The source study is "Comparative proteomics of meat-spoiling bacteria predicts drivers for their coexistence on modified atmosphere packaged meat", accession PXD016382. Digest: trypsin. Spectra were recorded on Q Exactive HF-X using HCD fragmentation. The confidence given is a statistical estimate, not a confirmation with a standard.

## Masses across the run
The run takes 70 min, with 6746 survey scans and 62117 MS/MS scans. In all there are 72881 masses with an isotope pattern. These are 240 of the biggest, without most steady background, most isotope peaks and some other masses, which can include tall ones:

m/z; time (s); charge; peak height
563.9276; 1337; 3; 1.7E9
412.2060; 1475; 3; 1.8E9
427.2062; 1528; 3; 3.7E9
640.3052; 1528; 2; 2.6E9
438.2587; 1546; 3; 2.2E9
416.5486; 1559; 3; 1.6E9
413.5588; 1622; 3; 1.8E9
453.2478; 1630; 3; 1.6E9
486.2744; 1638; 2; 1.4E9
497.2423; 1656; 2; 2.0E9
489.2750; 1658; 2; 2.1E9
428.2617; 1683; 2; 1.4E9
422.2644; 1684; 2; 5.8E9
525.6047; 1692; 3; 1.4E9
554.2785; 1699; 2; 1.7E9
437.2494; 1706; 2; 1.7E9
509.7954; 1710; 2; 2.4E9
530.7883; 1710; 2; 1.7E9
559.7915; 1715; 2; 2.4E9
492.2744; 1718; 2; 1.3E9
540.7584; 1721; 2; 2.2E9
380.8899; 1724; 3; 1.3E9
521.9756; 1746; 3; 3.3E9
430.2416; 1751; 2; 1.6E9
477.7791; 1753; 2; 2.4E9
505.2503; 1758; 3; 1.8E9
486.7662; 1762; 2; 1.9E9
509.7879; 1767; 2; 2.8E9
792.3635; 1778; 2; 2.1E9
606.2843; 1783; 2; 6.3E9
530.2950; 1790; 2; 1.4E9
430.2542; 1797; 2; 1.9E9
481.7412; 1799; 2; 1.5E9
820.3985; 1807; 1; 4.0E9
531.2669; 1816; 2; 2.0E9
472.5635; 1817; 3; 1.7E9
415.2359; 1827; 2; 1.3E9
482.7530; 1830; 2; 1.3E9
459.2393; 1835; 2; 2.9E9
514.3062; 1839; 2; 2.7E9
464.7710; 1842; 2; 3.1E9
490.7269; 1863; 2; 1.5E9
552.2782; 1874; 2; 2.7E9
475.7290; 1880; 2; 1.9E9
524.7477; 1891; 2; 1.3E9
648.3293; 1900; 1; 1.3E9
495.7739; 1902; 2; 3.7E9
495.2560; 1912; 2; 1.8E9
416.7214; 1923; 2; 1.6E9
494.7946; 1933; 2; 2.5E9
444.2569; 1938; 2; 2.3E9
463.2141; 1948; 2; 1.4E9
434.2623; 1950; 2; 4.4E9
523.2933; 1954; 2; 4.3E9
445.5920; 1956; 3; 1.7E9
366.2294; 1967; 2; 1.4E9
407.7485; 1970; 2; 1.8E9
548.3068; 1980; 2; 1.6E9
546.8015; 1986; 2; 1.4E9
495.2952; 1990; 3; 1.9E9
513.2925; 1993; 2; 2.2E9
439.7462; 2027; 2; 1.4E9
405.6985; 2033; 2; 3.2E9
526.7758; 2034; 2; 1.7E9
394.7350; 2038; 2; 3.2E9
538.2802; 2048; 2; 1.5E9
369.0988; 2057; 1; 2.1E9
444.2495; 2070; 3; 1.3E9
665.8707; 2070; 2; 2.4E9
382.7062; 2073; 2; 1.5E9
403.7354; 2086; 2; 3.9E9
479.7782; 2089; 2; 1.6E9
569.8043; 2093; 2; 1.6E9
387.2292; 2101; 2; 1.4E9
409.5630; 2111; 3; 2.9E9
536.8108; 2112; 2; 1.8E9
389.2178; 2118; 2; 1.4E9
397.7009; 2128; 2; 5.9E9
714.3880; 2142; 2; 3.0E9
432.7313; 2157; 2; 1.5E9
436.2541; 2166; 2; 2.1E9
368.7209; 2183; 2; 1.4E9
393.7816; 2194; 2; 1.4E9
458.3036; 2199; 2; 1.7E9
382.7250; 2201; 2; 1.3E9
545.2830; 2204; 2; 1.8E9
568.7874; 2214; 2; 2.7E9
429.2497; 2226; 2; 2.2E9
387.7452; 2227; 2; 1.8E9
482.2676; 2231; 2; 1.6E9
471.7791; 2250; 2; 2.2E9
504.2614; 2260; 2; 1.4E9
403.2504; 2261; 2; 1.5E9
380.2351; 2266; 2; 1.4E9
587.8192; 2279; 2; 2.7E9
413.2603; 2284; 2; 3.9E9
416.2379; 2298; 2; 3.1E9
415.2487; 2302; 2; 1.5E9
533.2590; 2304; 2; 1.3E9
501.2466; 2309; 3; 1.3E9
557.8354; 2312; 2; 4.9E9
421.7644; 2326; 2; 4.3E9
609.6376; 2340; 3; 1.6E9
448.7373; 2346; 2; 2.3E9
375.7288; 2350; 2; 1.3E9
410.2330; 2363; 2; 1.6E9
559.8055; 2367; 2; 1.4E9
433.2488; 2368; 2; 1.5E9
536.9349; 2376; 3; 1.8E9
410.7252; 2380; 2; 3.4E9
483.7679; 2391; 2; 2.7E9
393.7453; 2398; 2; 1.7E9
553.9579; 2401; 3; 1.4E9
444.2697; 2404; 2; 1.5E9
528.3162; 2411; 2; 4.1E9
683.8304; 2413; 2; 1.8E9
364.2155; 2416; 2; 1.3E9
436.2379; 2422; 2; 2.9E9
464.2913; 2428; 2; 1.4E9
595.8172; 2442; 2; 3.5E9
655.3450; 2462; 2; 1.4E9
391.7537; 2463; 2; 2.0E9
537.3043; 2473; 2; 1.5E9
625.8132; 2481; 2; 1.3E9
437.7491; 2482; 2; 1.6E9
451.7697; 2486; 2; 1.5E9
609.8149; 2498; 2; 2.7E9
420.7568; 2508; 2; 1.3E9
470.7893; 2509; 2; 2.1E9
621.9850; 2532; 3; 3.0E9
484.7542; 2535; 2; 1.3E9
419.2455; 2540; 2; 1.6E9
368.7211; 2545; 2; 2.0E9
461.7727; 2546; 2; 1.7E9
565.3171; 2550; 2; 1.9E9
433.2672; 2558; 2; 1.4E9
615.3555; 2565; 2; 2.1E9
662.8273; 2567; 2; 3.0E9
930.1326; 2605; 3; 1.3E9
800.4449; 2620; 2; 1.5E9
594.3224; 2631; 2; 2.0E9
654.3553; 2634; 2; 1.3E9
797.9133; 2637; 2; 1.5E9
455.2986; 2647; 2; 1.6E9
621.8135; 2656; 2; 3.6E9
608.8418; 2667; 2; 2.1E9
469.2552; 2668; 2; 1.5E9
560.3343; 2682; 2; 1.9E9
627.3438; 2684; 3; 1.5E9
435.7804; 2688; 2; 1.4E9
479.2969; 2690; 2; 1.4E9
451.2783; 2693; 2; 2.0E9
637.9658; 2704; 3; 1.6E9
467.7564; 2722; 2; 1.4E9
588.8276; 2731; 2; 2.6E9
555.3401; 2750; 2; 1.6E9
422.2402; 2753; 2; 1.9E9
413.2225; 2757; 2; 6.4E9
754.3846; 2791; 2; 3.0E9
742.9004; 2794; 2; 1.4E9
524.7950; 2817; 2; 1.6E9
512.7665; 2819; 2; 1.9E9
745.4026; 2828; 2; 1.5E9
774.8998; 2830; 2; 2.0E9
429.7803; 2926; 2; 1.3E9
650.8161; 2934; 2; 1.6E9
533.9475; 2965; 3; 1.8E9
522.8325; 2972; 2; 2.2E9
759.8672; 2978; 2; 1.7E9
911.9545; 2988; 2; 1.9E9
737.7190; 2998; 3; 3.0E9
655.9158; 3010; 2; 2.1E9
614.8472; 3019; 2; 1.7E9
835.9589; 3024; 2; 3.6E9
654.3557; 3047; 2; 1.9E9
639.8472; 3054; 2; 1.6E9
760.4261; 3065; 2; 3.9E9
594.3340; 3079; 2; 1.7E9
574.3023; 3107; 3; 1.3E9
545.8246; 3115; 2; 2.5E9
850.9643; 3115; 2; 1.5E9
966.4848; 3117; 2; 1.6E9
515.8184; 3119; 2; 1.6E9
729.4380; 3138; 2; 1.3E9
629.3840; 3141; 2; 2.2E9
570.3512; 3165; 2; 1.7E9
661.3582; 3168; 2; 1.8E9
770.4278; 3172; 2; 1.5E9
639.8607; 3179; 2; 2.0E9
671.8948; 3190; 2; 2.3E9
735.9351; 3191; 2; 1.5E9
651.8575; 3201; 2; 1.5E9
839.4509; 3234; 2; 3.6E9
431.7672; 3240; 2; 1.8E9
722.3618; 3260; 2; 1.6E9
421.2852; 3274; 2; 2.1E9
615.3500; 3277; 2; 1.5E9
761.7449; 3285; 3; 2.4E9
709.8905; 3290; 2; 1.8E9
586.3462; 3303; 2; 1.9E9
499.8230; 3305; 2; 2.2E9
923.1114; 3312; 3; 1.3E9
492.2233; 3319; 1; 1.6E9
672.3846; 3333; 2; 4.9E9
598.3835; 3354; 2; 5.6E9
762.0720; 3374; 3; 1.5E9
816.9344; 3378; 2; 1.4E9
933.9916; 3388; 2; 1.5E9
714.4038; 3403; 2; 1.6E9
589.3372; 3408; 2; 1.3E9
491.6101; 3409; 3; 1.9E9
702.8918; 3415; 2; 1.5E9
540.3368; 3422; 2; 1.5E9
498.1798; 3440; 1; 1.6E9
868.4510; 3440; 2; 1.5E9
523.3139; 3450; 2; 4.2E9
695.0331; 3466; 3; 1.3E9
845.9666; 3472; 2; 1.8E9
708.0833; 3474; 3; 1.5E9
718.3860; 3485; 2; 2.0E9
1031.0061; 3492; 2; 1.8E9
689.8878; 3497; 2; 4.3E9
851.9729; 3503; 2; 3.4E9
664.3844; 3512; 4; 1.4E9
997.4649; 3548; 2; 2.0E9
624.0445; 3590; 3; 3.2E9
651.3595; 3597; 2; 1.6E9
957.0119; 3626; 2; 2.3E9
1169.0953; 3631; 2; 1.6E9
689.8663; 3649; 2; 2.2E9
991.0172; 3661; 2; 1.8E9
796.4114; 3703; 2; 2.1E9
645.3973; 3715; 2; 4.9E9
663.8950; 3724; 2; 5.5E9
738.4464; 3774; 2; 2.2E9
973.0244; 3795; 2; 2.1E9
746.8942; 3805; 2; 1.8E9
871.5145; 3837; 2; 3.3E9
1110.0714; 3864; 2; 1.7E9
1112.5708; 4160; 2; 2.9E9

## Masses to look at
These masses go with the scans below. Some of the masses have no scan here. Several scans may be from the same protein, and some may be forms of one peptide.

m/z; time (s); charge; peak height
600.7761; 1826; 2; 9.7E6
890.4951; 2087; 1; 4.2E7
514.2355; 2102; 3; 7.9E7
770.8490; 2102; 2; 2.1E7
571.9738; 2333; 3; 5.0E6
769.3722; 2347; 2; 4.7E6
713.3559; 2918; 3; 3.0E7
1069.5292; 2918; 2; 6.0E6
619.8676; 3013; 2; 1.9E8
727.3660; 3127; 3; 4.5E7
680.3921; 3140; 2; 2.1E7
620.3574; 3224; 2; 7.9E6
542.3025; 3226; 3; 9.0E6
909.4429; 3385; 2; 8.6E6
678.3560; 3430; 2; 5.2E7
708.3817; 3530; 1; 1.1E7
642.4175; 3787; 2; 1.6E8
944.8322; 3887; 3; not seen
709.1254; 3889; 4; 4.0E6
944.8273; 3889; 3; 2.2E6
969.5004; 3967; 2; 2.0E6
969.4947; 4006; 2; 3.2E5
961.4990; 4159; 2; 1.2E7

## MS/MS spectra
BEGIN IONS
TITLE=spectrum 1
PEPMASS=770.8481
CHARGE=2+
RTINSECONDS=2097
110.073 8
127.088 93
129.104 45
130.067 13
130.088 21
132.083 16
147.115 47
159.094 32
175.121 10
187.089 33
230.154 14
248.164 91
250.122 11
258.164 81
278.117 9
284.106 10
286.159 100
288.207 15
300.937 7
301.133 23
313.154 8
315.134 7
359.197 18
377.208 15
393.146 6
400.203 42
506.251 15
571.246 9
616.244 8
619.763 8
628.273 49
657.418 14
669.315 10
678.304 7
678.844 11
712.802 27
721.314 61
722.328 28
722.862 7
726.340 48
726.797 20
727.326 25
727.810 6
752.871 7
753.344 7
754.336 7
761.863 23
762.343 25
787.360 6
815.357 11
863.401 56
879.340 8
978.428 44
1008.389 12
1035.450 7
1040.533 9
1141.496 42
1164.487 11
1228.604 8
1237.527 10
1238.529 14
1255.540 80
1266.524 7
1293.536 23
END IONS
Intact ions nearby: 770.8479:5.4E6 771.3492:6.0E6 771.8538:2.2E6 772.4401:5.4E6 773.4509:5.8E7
Best match: VWNYDHGYEETK
Est. probability: 99%
Protein: Aldo/keto reductase (CKN69_08495, A0A7Z8CY08)
Fragment annotation:
147.12: y1
248.16: y2
377.21: y3
506.25: y4
669.32: y5
726.34: y6
863.40: y7
978.43: y8
1141.50: y9
571.25: y9++
1255.54: y10
628.27: y10++
721.31: y11++
286.16: b2
400.20: b3
815.36: b6
1035.45: b8
1164.49: b9
1293.54: b10
129.10: y1-H2O
130.09: y1-NH3
230.15: y2-H2O
359.20: y3-H2O
1237.53: y10-H2O
619.76: y10-NH3++
712.80: y11-NH3++
258.16: a2
787.36: a6
762.34: prec-NH3++
250.12: internal NY-CO
278.12: internal NY
301.13: internal WN
393.15: internal NYD
110.07: imm H
159.09: imm W
1238.53: y10-H2O 13C

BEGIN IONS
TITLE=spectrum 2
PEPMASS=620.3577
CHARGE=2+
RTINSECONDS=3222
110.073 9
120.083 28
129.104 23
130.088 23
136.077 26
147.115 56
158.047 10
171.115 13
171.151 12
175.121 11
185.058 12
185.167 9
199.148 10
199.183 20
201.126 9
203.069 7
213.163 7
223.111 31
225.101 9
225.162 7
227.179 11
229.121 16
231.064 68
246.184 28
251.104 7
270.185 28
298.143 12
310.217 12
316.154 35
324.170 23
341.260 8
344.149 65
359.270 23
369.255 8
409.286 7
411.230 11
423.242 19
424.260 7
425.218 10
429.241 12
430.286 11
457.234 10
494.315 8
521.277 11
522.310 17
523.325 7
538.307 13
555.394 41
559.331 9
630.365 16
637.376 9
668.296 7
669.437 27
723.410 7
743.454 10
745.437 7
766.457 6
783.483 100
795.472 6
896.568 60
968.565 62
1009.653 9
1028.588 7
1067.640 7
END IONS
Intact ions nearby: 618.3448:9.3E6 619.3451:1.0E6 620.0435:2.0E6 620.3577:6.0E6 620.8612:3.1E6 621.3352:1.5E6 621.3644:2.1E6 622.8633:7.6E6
Best match: N[+0.9840]DLLNNPVLVK
Est. probability: 98%
Protein: Aldo/keto reductase (CKN69_08495, A0A7Z8CY08)
Fragment annotation:
147.12: y1
246.18: y2
359.27: y3
555.39: y5
669.44: y6
783.48: y7
896.57: y8
1009.65: y9
231.06: b2
344.15: b3
457.23: b4
129.10: y1-H2O
130.09: y1-NH3
341.26: y3-H2O
766.46: y7-NH3
668.30: b6-NH3
203.07: a2
316.15: a3
429.24: a4
185.17: internal VL-CO
199.18: internal LL-CO
201.13: internal DL-CO
213.16: internal VL
227.18: internal LL
229.12: internal DL
310.22: internal PVL
409.29: internal PVLV
424.26: internal NPVL
425.22: internal NNPV

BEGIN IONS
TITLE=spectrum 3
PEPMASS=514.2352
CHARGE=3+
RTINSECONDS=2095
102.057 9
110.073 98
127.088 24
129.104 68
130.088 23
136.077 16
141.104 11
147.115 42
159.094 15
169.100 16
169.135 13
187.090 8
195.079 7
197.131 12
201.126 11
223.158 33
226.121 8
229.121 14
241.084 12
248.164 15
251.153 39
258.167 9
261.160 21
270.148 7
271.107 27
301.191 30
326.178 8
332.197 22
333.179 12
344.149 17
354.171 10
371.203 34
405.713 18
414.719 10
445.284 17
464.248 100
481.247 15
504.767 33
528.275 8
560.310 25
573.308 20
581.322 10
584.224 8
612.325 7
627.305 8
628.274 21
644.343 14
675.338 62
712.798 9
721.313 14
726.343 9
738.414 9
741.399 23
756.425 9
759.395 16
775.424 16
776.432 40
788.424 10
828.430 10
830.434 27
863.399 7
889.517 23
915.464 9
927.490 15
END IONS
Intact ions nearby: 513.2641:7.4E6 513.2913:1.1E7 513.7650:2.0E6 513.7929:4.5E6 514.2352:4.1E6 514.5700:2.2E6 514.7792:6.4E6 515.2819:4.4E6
Same neutral mass as scan 1, at another charge and at about the same time. The peaks in common include that scan's y1, y2, y6, y7, y10++ and y11++.
Best match: VWNYDHGYEETK
Est. probability: 99%
Protein: Aldo/keto reductase (CKN69_08495, A0A7Z8CY08)
Fragment annotation:
147.12: y1
248.16: y2
726.34: y6
863.40: y7
628.27: y10++
721.31: y11++
129.10: y1-H2O
130.09: y1-NH3
712.80: y11-NH3++
258.17: a2
102.06: imm E
110.07: imm H
136.08: imm Y
159.09: imm W

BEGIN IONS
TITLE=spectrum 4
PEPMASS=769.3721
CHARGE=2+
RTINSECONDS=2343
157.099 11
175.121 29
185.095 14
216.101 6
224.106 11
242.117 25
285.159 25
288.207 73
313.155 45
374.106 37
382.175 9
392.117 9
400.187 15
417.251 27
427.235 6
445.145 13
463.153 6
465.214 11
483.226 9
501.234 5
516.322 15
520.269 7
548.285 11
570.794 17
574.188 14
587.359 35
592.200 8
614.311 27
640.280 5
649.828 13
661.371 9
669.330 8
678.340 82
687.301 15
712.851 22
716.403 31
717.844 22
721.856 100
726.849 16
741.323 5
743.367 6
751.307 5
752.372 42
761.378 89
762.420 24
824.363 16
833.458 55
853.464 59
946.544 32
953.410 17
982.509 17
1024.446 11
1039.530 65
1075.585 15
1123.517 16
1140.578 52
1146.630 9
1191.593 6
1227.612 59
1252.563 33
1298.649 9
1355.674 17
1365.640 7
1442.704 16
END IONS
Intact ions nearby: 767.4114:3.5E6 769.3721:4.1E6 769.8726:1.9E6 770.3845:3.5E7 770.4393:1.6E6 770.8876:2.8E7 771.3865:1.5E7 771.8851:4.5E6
Best match: EDM[+15.9949]AEIATLNTGTR
Est. probability: 99%
Protein: Aldo/keto reductase (CKN69_08495, A0A7Z8CY08)
Fragment annotation:
175.12: y1
548.29: y5
661.37: y6
762.42: y7
833.46: y8
946.54: y9
1075.59: y10
1146.63: y11
392.12: b3
463.15: b4
592.20: b5
374.11: b3-H2O
445.15: b4-H2O
574.19: b5-H2O

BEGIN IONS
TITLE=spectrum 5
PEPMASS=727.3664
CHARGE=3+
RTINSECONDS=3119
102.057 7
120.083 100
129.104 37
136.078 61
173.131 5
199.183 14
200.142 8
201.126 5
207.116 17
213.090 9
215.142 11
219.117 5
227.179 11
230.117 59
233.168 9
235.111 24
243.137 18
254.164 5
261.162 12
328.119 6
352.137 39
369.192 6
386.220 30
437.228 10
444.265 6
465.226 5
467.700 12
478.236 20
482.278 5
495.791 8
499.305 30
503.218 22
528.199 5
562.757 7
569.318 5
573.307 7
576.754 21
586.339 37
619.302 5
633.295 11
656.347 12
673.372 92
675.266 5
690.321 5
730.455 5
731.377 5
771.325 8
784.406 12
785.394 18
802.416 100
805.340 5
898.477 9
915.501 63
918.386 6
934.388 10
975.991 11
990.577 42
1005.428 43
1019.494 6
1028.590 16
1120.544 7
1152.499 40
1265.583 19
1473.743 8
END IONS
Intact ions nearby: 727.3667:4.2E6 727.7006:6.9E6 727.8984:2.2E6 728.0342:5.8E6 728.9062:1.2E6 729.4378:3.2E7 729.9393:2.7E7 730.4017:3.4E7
Best match: YAKDPDDEAFLLESSIRPN
Est. probability: 99%
Protein: Aldo/keto reductase (CKN69_08495, A0A7Z8CY08)
Fragment annotation:
230.12: y2
386.22: y3
499.31: y4
586.34: y5
673.37: y6
802.42: y7
915.50: y8
1028.59: y9
235.11: b2
478.24: b4
690.32: b6
805.34: b7
934.39: b8
467.70: b8++
1005.43: b9
503.22: b9++
1152.50: b10
576.75: b10++
1265.58: b11
633.30: b11++
975.99: b17++
213.09: y2-NH3
369.19: y3-NH3
482.28: y4-NH3
569.32: y5-NH3
656.35: y6-NH3
784.41: y7-H2O
785.39: y7-NH3
898.48: y8-NH3
1473.74: y13-NH3
207.12: a2
173.13: internal SI-CO
199.18: internal LL-CO
200.14: internal AK
201.13: internal SI
215.14: internal LE-CO
219.12: internal AF
227.18: internal LL
233.17: internal FL-CO
243.14: internal LE
254.16: internal RP
261.16: internal FL
328.12: internal DPD
444.27: internal SSIR
528.20: internal PDDEA
102.06: imm E
120.08: imm F
136.08: imm Y
Likely co-fragmented peptide: MGYIPYSAGGVVIK, 2+, precursor 727.90. Ions: b3 352.14, b4 465.23, y8 730.46, y10 990.58

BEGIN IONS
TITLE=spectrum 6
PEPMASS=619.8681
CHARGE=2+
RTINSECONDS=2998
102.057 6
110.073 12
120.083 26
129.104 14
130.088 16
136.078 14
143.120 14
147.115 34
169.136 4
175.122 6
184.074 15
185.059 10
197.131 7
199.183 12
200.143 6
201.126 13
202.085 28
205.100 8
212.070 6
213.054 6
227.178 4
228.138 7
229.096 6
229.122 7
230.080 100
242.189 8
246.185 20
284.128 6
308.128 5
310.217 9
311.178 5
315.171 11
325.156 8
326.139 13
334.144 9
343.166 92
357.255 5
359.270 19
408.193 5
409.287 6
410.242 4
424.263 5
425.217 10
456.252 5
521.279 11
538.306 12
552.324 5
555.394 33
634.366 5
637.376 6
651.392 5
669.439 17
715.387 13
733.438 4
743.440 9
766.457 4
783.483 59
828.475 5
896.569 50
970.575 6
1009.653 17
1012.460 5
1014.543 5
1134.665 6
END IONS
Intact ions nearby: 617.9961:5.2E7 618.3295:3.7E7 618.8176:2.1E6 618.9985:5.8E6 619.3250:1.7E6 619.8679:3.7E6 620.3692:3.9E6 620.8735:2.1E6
Against scan 2, the neutral mass is about 0.98 Da lighter. Shared peaks include scan 2's y1, y2, y3, y5, y6, y7, y8 and y9. Moved by the same mass: that scan's b2 to 230.08, b3 to 343.17, b4 to 456.25.
Best match: NDLLNNPVLVK
Est. probability: 99%
Protein: Aldo/keto reductase (CKN69_08495, A0A7Z8CY08)
Fragment annotation:
147.12: y1
246.19: y2
359.27: y3
555.39: y5
669.44: y6
783.48: y7
896.57: y8
1009.65: y9
230.08: b2
343.17: b3
456.25: b4
129.10: y1-H2O
130.09: y1-NH3
766.46: y7-NH3
212.07: b2-H2O
213.05: b2-NH3
325.16: b3-H2O
326.14: b3-NH3
202.09: a2
315.17: a3
169.14: internal PV-CO
197.13: internal PV
199.18: internal LL-CO
200.14: internal LN-CO
201.13: internal DL-CO
227.18: internal LL
228.14: internal LN
229.10: internal NN
229.12: internal DL
310.22: internal PVL
311.18: internal NPV
409.29: internal PVLV
424.26: internal NPVL
425.22: internal NNPV

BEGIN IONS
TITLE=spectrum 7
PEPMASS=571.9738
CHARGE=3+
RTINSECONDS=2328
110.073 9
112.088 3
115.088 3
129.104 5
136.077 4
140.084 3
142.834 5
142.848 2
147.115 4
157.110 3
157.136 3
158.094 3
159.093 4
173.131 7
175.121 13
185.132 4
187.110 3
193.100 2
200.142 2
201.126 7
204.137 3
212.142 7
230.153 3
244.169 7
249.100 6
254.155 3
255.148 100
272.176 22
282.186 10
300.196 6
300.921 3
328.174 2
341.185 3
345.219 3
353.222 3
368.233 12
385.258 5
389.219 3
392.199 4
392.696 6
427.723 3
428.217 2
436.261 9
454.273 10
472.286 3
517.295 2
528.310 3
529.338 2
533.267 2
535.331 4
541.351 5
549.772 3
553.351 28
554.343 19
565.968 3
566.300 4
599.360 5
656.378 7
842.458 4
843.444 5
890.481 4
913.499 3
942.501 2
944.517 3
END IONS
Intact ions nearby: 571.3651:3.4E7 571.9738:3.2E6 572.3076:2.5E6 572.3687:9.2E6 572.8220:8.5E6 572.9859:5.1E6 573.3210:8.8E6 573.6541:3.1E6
Best match: QHGIVHEAWGPLGQGK
Est. probability: 90%
Protein: Aldo/keto reductase (CKN69_08495, A0A7Z8CY08)
Fragment annotation:
147.12: y1
204.14: y2
389.22: y4
599.36: y6
656.38: y7
842.46: y8
913.50: y9
129.10: y1-H2O
187.11: y2-NH3
249.10: b2-NH3
517.30: b5-H2O
328.17: b6-NH3++
392.20: b7-H2O++
392.70: b7-NH3++
427.72: b8-H2O++
428.22: b8-NH3++
549.77: b10-NH3++
565.97: prec-H2O+++
566.30: prec-NH3+++
110.07: imm H
159.09: imm W

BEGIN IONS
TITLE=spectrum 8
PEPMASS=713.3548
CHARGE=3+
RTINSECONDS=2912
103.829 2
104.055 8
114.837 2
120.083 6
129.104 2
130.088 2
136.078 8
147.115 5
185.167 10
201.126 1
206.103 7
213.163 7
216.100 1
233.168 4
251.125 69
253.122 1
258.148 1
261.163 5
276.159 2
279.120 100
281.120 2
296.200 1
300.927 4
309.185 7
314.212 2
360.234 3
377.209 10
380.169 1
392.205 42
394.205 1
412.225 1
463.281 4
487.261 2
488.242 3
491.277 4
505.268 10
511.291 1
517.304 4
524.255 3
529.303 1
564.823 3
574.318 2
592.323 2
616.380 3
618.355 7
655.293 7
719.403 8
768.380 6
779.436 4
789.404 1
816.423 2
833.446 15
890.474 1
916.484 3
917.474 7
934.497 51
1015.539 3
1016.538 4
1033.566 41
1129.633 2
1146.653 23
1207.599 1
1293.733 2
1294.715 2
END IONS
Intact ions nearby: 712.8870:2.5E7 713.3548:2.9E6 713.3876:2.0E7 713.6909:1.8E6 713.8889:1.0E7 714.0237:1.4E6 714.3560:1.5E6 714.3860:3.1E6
Best match: HVDTAMIYGNEQYVGEALK
Est. probability: 90%
Protein: Aldo/keto reductase (CKN69_08495, A0A7Z8CY08)
Fragment annotation:
147.12: y1
517.30: y5
616.38: y6
779.44: y7
1207.60: y11
524.26: b5
655.29: b6
768.38: b7
129.10: y1-H2O
130.09: y1-NH3
314.21: y3-NH3
890.47: y8-NH3
104.06: imm M
136.08: imm Y
Likely co-fragmented peptide: MFIVTNTIQTEK, 2+, precursor 712.88. Ions: y2 276.16, b2 279.12, y3 377.21, b3 392.21, b4 491.28, y4 505.27, b5 592.32, y5 618.36, y6 719.40, y7 833.45, y8 934.50, y9 1033.57, y10 1146.65

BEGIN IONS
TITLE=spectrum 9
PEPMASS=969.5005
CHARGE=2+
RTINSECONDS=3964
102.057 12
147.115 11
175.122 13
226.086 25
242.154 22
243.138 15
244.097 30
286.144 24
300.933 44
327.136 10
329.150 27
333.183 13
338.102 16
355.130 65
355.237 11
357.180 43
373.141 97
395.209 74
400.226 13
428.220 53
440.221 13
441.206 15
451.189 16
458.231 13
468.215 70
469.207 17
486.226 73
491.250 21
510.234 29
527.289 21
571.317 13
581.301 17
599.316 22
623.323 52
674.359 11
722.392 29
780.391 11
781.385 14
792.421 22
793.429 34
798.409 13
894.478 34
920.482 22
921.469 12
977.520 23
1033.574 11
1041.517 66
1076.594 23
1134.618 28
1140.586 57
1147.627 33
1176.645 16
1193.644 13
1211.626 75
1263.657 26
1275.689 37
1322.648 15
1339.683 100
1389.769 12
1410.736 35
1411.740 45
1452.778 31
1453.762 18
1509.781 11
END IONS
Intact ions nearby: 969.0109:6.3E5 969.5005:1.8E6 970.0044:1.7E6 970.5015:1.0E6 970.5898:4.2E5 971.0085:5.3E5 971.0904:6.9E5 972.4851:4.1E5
Best match: ENELIQAVM[+15.9949]TAVLDGYR
Est. probability: 99%
Protein: Aldo/keto reductase (CKN69_08495, A0A7Z8CY08)
Fragment annotation:
175.12: y1
395.21: y3
510.23: y4
623.32: y5
722.39: y6
793.43: y7
894.48: y8
1041.52: y9
1140.59: y10
1211.63: y11
1339.68: y12
1452.78: y13
244.10: b2
373.14: b3
486.23: b4
599.32: b5
798.41: b7
977.52: y9-CH4SO
1076.59: y10-CH4SO
1147.63: y11-CH4SO
1275.69: y12-CH4SO
1322.65: y12-NH3
226.09: b2-H2O
355.13: b3-H2O
468.22: b4-H2O
581.30: b5-H2O
780.39: b7-H2O
781.39: b7-NH3
1410.74: b13-H2O
1411.74: b13-NH3
102.06: a1
458.23: a4
571.32: a5
242.15: internal IQ
243.14: internal EL
286.14: internal LDG
355.24: internal LIQ
357.18: internal NEL

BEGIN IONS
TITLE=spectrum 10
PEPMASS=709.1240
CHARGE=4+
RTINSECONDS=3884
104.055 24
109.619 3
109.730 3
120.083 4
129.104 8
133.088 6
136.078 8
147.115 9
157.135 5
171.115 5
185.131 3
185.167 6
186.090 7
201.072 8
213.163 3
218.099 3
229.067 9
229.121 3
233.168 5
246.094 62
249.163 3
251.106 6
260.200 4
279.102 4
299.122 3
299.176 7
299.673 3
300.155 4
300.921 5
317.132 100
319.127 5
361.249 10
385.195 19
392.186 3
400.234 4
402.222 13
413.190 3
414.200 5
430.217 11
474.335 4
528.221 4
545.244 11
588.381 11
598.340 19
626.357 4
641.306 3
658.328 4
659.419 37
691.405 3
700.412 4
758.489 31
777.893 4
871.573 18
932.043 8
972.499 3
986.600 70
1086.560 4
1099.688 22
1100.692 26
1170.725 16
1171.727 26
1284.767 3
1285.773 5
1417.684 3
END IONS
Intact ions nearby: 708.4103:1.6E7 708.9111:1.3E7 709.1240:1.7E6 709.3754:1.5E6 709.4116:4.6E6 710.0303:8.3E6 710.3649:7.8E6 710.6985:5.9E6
Best match: LGVDYLDLYLIHWASPHYIETWK with an M+1 precursor
Est. probability: 50%
Also possible: none of these [50%]
Protein: Aldo/keto reductase (CKN69_08495, A0A7Z8CY08), if the peptide is right
Fragment annotation:
147.12: y1
1417.68: y11
777.89: y12++
972.50: y15++
1086.56: y17++
171.12: b2
129.10: y1-H2O
136.08: imm Y

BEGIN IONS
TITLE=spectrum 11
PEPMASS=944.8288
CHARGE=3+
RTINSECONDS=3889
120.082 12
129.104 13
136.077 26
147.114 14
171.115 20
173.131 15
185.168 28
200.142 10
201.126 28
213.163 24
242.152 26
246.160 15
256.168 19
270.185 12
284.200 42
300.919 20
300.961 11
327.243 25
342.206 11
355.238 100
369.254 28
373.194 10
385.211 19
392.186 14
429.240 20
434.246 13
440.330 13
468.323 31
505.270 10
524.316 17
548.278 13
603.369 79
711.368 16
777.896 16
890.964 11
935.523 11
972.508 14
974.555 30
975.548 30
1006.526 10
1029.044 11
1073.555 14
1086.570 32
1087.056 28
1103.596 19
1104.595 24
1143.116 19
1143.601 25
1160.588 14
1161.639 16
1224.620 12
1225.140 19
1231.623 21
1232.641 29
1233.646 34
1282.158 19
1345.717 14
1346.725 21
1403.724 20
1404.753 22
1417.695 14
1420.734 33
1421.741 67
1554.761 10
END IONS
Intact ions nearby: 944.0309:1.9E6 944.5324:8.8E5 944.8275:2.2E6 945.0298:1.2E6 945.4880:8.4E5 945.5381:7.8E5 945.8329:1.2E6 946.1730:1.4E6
Best match: LGVDYLDLYLIHWASPHYIETWK
Est. probability: 99%
Protein: Aldo/keto reductase (CKN69_08495, A0A7Z8CY08)
Fragment annotation:
147.11: y1
434.25: y3
1073.56: y8
1160.59: y9
1231.62: y10
1417.70: y11
1554.76: y12
777.90: y12++
890.96: y14++
972.51: y15++
1029.04: y16++
1086.57: y17++
1143.12: y18++
1224.62: y19++
1282.16: y20++
171.12: b2
270.19: b3
385.21: b4
548.28: b5
129.10: y1-H2O
342.21: internal LDL
392.19: internal DYL
505.27: internal YLDL
136.08: imm Y
Likely co-fragmented peptide: TVLDLLEEGNTVPFIAR, 2+, precursor 944.03. Ions: b2 201.13, y2 246.16, b4 429.24, y5 603.37, y9 974.56, y10 1103.60, y11 1232.64

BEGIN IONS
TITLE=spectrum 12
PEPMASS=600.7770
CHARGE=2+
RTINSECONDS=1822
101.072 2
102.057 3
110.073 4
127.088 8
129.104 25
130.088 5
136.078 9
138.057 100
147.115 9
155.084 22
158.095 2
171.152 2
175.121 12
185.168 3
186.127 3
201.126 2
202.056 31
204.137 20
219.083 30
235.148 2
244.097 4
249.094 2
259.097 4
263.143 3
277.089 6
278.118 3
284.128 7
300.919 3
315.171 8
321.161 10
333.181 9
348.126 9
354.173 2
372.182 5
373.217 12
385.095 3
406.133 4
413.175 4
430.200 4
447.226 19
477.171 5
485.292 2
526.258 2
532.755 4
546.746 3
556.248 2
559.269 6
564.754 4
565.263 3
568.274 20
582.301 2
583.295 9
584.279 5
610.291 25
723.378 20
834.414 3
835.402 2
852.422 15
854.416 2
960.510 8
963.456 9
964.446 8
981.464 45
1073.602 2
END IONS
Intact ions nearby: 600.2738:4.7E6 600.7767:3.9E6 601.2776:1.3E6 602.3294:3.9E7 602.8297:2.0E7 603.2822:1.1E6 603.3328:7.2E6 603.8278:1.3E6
Best match: AM[+15.9949]EELYNEGK with an M+1 precursor
Est. probability: 99%
Protein: Aldo/keto reductase (CKN69_08495, A0A7Z8CY08)
Fragment annotation:
147.12: y1
204.14: y2
333.18: y3
447.23: y4
610.29: y5
723.38: y6
852.42: y7
981.46: y8
564.75: y9++
219.08: b2
348.13: b3
477.17: b4
129.10: y1-H2O
130.09: y1-NH3
186.13: y2-H2O
315.17: y3-H2O
430.20: y4-NH3
834.41: y7-H2O
835.40: y7-NH3
963.46: y8-H2O
964.45: y8-NH3
532.76: y9-CH4SO++
155.08: b2-CH4SO
284.13: b3-CH4SO
413.18: b4-CH4SO
526.26: b5-CH4SO
568.27: prec-CH4SO++
354.17: internal EEL-H2O
372.18: internal EEL
406.13: internal M[+15.9949]EE
102.06: imm E
136.08: imm Y

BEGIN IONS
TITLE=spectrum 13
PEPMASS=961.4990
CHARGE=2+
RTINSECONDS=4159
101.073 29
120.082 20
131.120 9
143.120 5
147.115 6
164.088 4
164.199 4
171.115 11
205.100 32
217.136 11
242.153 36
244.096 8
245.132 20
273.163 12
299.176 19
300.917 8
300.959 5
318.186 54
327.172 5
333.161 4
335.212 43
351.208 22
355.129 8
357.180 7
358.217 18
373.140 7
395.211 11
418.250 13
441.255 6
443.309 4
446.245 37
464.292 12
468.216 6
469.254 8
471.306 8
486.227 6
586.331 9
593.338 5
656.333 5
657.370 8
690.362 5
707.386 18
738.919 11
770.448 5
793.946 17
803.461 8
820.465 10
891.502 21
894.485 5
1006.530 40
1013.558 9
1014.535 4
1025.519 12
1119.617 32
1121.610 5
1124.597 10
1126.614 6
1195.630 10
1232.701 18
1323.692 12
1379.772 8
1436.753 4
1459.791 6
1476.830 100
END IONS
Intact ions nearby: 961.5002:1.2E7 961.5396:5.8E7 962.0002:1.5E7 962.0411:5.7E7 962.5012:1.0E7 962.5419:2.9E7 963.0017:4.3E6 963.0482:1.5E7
Relative to scan 9, the neutral mass is about 16.00 Da lighter. Shared peaks include that scan's b2, b3, b4, y3 and y8. Moved by the same mass: that scan's y9 to 1025.52, y10 to 1124.60, y11 to 1195.63, y12 to 1323.69, y13 to 1436.75.
Best match: ENELIQAVMTAVLDGYR
Est. probability: 90%
Protein: Aldo/keto reductase (CKN69_08495, A0A7Z8CY08)
Fragment annotation:
395.21: y3
894.49: y8
1025.52: y9
1124.60: y10
1195.63: y11
1323.69: y12
1436.75: y13
244.10: b2
373.14: b3
486.23: b4
355.13: b3-H2O
468.22: b4-H2O
101.07: imm Q

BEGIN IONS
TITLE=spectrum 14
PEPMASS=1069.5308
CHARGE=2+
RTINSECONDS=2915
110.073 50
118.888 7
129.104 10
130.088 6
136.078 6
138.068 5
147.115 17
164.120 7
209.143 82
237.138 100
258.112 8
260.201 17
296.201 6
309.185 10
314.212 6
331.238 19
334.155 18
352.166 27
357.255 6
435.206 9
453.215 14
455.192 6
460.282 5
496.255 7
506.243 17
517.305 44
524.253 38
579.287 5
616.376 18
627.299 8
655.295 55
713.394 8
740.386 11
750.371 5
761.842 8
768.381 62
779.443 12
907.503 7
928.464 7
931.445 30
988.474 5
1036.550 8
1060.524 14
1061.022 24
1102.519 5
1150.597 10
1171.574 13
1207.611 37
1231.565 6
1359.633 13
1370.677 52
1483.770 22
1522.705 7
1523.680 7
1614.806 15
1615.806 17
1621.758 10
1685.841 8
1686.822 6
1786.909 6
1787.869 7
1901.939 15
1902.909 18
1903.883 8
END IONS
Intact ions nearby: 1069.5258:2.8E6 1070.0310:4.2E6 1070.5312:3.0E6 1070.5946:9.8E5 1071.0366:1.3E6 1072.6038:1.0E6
The same neutral mass as scan 8, at another charge and at about the same time. The peaks in common include that scan's b5, b6, b7, y1, y5, y6, y7 and y11.
Best match: HVDTAMIYGNEQYVGEALK
Est. probability: 99%
Protein: Aldo/keto reductase (CKN69_08495, A0A7Z8CY08)
Fragment annotation:
147.12: y1
260.20: y2
331.24: y3
460.28: y4
517.31: y5
616.38: y6
779.44: y7
907.50: y8
1036.55: y9
1150.60: y10
1207.61: y11
1370.68: y12
1483.77: y13
1614.81: y14
1685.84: y15
1786.91: y16
1901.94: y17
237.14: b2
352.17: b3
453.22: b4
524.25: b5
655.30: b6
768.38: b7
931.45: b8
988.47: b9
1102.52: b10
1231.57: b11
761.84: b13++
1621.76: b14
129.10: y1-H2O
130.09: y1-NH3
314.21: y3-NH3
334.16: b3-H2O
435.21: b4-H2O
506.24: b5-H2O
750.37: b7-H2O
209.14: a2
496.26: a5
627.30: a6
740.39: a7
1060.52: prec-H2O++
1061.02: prec-NH3++
258.11: internal EQ
110.07: imm H
136.08: imm Y
1615.81: y14 13C

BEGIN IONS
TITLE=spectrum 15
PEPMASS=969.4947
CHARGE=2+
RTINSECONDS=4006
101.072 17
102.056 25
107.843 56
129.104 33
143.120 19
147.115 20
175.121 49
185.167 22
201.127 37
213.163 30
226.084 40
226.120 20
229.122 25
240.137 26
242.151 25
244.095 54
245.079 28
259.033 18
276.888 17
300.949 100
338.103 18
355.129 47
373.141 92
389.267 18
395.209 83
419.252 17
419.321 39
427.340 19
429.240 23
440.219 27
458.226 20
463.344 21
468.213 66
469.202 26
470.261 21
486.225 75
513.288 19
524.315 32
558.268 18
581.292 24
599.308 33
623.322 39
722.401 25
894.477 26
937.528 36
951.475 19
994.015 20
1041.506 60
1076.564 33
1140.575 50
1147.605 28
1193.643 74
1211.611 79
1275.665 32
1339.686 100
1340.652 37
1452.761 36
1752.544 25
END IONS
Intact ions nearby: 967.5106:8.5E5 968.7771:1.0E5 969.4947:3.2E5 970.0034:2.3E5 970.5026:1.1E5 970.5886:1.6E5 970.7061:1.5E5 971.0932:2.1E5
The same precursor as scan 9. The peaks in common include scan 9's y5, y6, y8, y9, y10, y11, y12 and y13.
Best match: ENELIQAVM[+15.9949]TAVLDGYR
Est. probability: 99%
Protein: Aldo/keto reductase (CKN69_08495, A0A7Z8CY08)
Fragment annotation:
175.12: y1
395.21: y3
623.32: y5
722.40: y6
894.48: y8
1041.51: y9
1140.58: y10
1211.61: y11
1339.69: y12
1452.76: y13
244.10: b2
373.14: b3
486.23: b4
599.31: b5
226.08: b2-H2O
355.13: b3-H2O
468.21: b4-H2O
469.20: b4-NH3
581.29: b5-H2O
102.06: a1
458.23: a4
185.17: internal VL-CO
201.13: internal LD-CO
213.16: internal VL
229.12: internal LD
242.15: internal IQ
101.07: imm Q

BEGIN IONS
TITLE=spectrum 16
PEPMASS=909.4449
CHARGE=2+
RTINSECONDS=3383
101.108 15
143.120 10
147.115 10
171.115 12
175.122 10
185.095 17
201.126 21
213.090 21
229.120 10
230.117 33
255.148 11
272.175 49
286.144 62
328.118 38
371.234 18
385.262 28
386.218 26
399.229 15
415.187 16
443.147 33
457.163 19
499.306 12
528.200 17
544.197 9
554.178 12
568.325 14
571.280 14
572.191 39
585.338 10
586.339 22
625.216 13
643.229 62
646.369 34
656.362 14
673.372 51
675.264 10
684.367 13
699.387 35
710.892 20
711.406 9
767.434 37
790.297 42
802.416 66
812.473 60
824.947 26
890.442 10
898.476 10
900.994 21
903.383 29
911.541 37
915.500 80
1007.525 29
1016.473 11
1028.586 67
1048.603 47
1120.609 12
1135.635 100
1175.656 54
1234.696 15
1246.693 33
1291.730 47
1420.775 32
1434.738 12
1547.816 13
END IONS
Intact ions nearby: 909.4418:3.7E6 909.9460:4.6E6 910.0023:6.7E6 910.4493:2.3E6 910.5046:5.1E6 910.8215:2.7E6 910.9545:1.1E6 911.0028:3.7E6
Against scan 5, the neutral mass is about 362.20 Da lighter. Recurring here: that scan's y2, y3, y4, y5, y6, y7, y8 and y9. Moved by the same mass: that scan's b6 to 328.12 (b3 here), b7 to 443.15 (b4 here), b8 to 572.19 (b5 here), b9 to 643.23 (b6 here), b10 to 790.30 (b7 here).
Best match: DPDDEAFLLESSIRPN
Est. probability: 99%
Protein: Aldo/keto reductase (CKN69_08495, A0A7Z8CY08)
Fragment annotation:
230.12: y2
386.22: y3
499.31: y4
586.34: y5
673.37: y6
802.42: y7
915.50: y8
1028.59: y9
1175.66: y10
1246.69: y11
213.09: b2
328.12: b3
443.15: b4
572.19: b5
643.23: b6
790.30: b7
903.38: b8
1016.47: b9
568.33: y5-H2O
898.48: y8-NH3
554.18: b5-H2O
625.22: b6-H2O
185.10: a2
544.20: a5
201.13: internal SI
457.16: internal PDDE
528.20: internal PDDEA
Likely co-fragmented peptide: GIDIEGVSHVINAEIPR, 2+, precursor 910.00. Ions: b2 171.12, y1 175.12, y2 272.18, b3 286.14, y3 385.26, b4 399.23, b7 684.37, y6 699.39, y7 812.47, y8 911.54, b10 1007.53, y9 1048.60, b11 1120.61, y10 1135.64, y12 1291.73, y13 1420.78, b14 1434.74

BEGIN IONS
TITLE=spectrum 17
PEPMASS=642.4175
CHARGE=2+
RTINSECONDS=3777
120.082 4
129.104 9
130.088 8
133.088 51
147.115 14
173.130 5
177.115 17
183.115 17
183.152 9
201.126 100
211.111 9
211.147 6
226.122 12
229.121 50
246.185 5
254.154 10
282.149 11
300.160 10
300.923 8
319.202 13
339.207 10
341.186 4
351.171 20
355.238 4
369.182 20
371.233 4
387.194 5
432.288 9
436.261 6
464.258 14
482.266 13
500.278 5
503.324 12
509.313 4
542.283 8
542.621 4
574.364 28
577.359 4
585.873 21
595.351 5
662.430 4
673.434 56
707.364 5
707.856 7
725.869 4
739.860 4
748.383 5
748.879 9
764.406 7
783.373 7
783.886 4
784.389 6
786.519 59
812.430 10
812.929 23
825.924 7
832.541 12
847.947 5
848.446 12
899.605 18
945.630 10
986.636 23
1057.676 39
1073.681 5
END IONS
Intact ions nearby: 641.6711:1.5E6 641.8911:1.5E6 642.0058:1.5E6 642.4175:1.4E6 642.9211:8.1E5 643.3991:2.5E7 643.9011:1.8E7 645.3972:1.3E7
Best match: IPQLGLGVFLVK
Est. probability: 90%
Protein: Aldo/keto reductase (CKN69_08495, A0A7Z8CY08)
Fragment annotation:
147.12: y1
246.19: y2
662.43: y6
832.54: y8
945.63: y9
1073.68: y10
585.87: y11++
211.15: b2
339.21: b3
509.31: b5
129.10: y1-H2O
130.09: y1-NH3
577.36: y11-NH3++
183.15: a2
120.08: imm F
Likely co-fragmented peptide: EVASLIVAALTAK, 2+, precursor 643.40. Ions: b2 229.12, b3 300.16, y3 319.20, b4 387.19, y4 432.29, b5 500.28, y5 503.32, y6 574.36, y7 673.43, y8 786.52, y9 899.61, y10 986.64, y11 1057.68

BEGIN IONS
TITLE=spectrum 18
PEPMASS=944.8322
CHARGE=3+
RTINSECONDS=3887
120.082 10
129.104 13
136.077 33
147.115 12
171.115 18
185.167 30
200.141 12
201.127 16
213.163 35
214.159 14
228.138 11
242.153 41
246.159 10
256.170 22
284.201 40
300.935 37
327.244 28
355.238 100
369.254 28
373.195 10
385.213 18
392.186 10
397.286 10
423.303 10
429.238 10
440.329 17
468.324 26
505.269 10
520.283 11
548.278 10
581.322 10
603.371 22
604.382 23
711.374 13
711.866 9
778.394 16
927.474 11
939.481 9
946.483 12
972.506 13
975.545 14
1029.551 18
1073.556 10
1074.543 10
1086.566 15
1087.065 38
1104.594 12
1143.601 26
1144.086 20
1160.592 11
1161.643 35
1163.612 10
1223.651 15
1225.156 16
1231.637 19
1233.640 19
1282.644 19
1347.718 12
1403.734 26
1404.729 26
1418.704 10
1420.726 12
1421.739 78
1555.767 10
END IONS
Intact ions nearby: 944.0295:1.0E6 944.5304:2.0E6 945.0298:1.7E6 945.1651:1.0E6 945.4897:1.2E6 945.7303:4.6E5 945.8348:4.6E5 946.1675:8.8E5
Same precursor as scan 11 and at about the same time. Recurring here: scan 11's b4, b5, y1, y8, y9, y10, y15++ and y17++.
Best match: LGVDYLDLYLIHWASPHYIETWK
Est. probability: 90%
Protein: Aldo/keto reductase (CKN69_08495, A0A7Z8CY08)
Fragment annotation:
147.12: y1
1073.56: y8
1160.59: y9
1231.64: y10
972.51: y15++
1086.57: y17++
171.12: b2
385.21: b4
548.28: b5
129.10: y1-H2O
520.28: a5
136.08: imm Y

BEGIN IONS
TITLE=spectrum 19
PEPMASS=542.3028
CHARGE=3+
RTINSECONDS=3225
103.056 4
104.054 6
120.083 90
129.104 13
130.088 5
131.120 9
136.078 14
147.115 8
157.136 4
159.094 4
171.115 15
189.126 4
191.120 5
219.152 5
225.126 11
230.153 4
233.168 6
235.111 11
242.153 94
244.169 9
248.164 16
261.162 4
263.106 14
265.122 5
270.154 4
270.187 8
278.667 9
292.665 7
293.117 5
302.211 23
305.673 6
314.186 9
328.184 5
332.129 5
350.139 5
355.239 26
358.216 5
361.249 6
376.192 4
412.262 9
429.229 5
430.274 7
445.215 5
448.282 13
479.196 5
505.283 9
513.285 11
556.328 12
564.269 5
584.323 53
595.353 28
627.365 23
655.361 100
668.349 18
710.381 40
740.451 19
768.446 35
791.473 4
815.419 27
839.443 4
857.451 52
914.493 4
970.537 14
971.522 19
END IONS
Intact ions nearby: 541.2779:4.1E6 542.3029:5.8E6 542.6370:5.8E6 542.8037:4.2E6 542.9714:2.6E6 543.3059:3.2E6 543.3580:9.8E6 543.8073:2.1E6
Best match: IRENAAIFDFSLTK
Est. probability: 99%
Protein: Aldo/keto reductase (CKN69_08495, A0A7Z8CY08)
Fragment annotation:
147.12: y1
248.16: y2
361.25: y3
448.28: y4
595.35: y5
710.38: y6
857.45: y7
429.23: y7++
970.54: y8
513.29: b4
584.32: b5
292.67: b5++
655.36: b6
328.18: b6++
768.45: b7
129.10: y1-H2O
130.09: y1-NH3
230.15: y2-H2O
430.27: y4-H2O
839.44: y7-H2O
191.12: b3-H2O++
556.33: a5
627.37: a6
740.45: a7
233.17: internal IF-CO
235.11: internal FS
261.16: internal IF
263.11: internal FD
332.13: internal DFS-H2O
350.14: internal DFS
376.19: internal IFD
120.08: imm F
Likely co-fragmented peptide: LGVFYFNPK, 2+, precursor 542.80. Ions: b2 171.12, y2 244.17, b3 270.19, y3 358.22, y4 505.28, y5 668.35, y6 815.42, y7 914.49

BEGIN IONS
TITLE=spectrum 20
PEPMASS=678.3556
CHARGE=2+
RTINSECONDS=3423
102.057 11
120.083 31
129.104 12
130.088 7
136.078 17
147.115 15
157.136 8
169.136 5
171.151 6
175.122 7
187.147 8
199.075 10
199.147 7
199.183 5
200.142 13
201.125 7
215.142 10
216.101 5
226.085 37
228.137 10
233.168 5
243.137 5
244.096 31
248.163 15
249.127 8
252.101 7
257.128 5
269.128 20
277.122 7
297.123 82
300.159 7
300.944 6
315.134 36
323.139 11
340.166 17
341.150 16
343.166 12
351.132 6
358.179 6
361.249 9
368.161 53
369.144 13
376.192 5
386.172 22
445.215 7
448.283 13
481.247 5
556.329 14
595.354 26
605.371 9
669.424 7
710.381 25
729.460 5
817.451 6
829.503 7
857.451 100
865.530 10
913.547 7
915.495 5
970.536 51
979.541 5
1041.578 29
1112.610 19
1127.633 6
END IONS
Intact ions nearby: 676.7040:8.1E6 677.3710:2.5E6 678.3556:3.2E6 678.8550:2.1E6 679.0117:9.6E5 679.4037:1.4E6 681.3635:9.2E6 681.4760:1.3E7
Against scan 19, this peptide measures about 269.19 Da lighter. Recurring here: that scan's y1, y2, y3, y4, y5, y6, y7 and y8. Shifted by that mass: scan 19's b4 to 244.10 (b2 here), b5 to 315.13 (b3 here), b6 to 386.17 (b4 here).
Best match: ENAAIFDFSLTK
Est. probability: 99%
Protein: Aldo/keto reductase (CKN69_08495, A0A7Z8CY08)
Fragment annotation:
147.12: y1
248.16: y2
361.25: y3
448.28: y4
595.35: y5
710.38: y6
857.45: y7
970.54: y8
1041.58: y9
1112.61: y10
244.10: b2
315.13: b3
386.17: b4
129.10: y1-H2O
130.09: y1-NH3
226.09: b2-H2O
297.12: b3-H2O
368.16: b4-H2O
369.14: b4-NH3
481.25: b5-H2O
102.06: a1
216.10: a2
358.18: a4
187.15: internal LT-CO
201.13: internal SL
215.14: internal LT
257.13: internal NAA
376.19: internal IFD
120.08: imm F

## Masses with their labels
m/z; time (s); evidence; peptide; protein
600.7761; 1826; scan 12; AM[+15.9949]EELYNEGK with an M+1 precursor; Aldo/keto reductase (A0A7Z8CY08)
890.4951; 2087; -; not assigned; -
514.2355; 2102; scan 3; VWNYDHGYEETK; Aldo/keto reductase (A0A7Z8CY08)
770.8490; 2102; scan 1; VWNYDHGYEETK; Aldo/keto reductase (A0A7Z8CY08)
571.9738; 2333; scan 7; QHGIVHEAWGPLGQGK; Aldo/keto reductase (A0A7Z8CY08)
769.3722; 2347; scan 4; EDM[+15.9949]AEIATLNTGTR; Aldo/keto reductase (A0A7Z8CY08)
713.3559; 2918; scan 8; HVDTAMIYGNEQYVGEALK; Aldo/keto reductase (A0A7Z8CY08)
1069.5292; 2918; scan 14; HVDTAMIYGNEQYVGEALK; Aldo/keto reductase (A0A7Z8CY08)
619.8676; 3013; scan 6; NDLLNNPVLVK; Aldo/keto reductase (A0A7Z8CY08)
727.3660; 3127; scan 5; YAKDPDDEAFLLESSIRPN; Aldo/keto reductase (A0A7Z8CY08)
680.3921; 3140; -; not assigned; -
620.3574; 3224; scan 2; N[+0.9840]DLLNNPVLVK; Aldo/keto reductase (A0A7Z8CY08)
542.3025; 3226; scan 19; IRENAAIFDFSLTK; Aldo/keto reductase (A0A7Z8CY08)
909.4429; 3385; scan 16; DPDDEAFLLESSIRPN; Aldo/keto reductase (A0A7Z8CY08)
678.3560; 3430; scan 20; ENAAIFDFSLTK; Aldo/keto reductase (A0A7Z8CY08)
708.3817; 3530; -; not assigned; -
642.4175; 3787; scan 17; IPQLGLGVFLVK; Aldo/keto reductase (A0A7Z8CY08)
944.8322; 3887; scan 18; LGVDYLDLYLIHWASPHYIETWK; Aldo/keto reductase (A0A7Z8CY08)
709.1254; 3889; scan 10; LGVDYLDLYLIHWASPHYIETWK with an M+1 precursor (uncertain); Aldo/keto reductase (A0A7Z8CY08), if the peptide is right
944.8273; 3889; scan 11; LGVDYLDLYLIHWASPHYIETWK; Aldo/keto reductase (A0A7Z8CY08)
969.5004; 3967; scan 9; ENELIQAVM[+15.9949]TAVLDGYR; Aldo/keto reductase (A0A7Z8CY08)
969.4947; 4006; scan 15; ENELIQAVM[+15.9949]TAVLDGYR; Aldo/keto reductase (A0A7Z8CY08)
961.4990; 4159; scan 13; ENELIQAVMTAVLDGYR; Aldo/keto reductase (A0A7Z8CY08)

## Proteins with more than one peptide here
- Scans 1, 2, 3, 4, 5, 6, 7, 8, 9, 11, 12, 13, 14, 15, 16, 17, 18, 19 and 20: 13 peptides of Aldo/keto reductase (CKN69_08495, A0A7Z8CY08). These scans cover residues 17-28, 30-65, 80-91, 101-133, 180-206 and 240-286 of its 286 residues. Scan 10 may belong here too.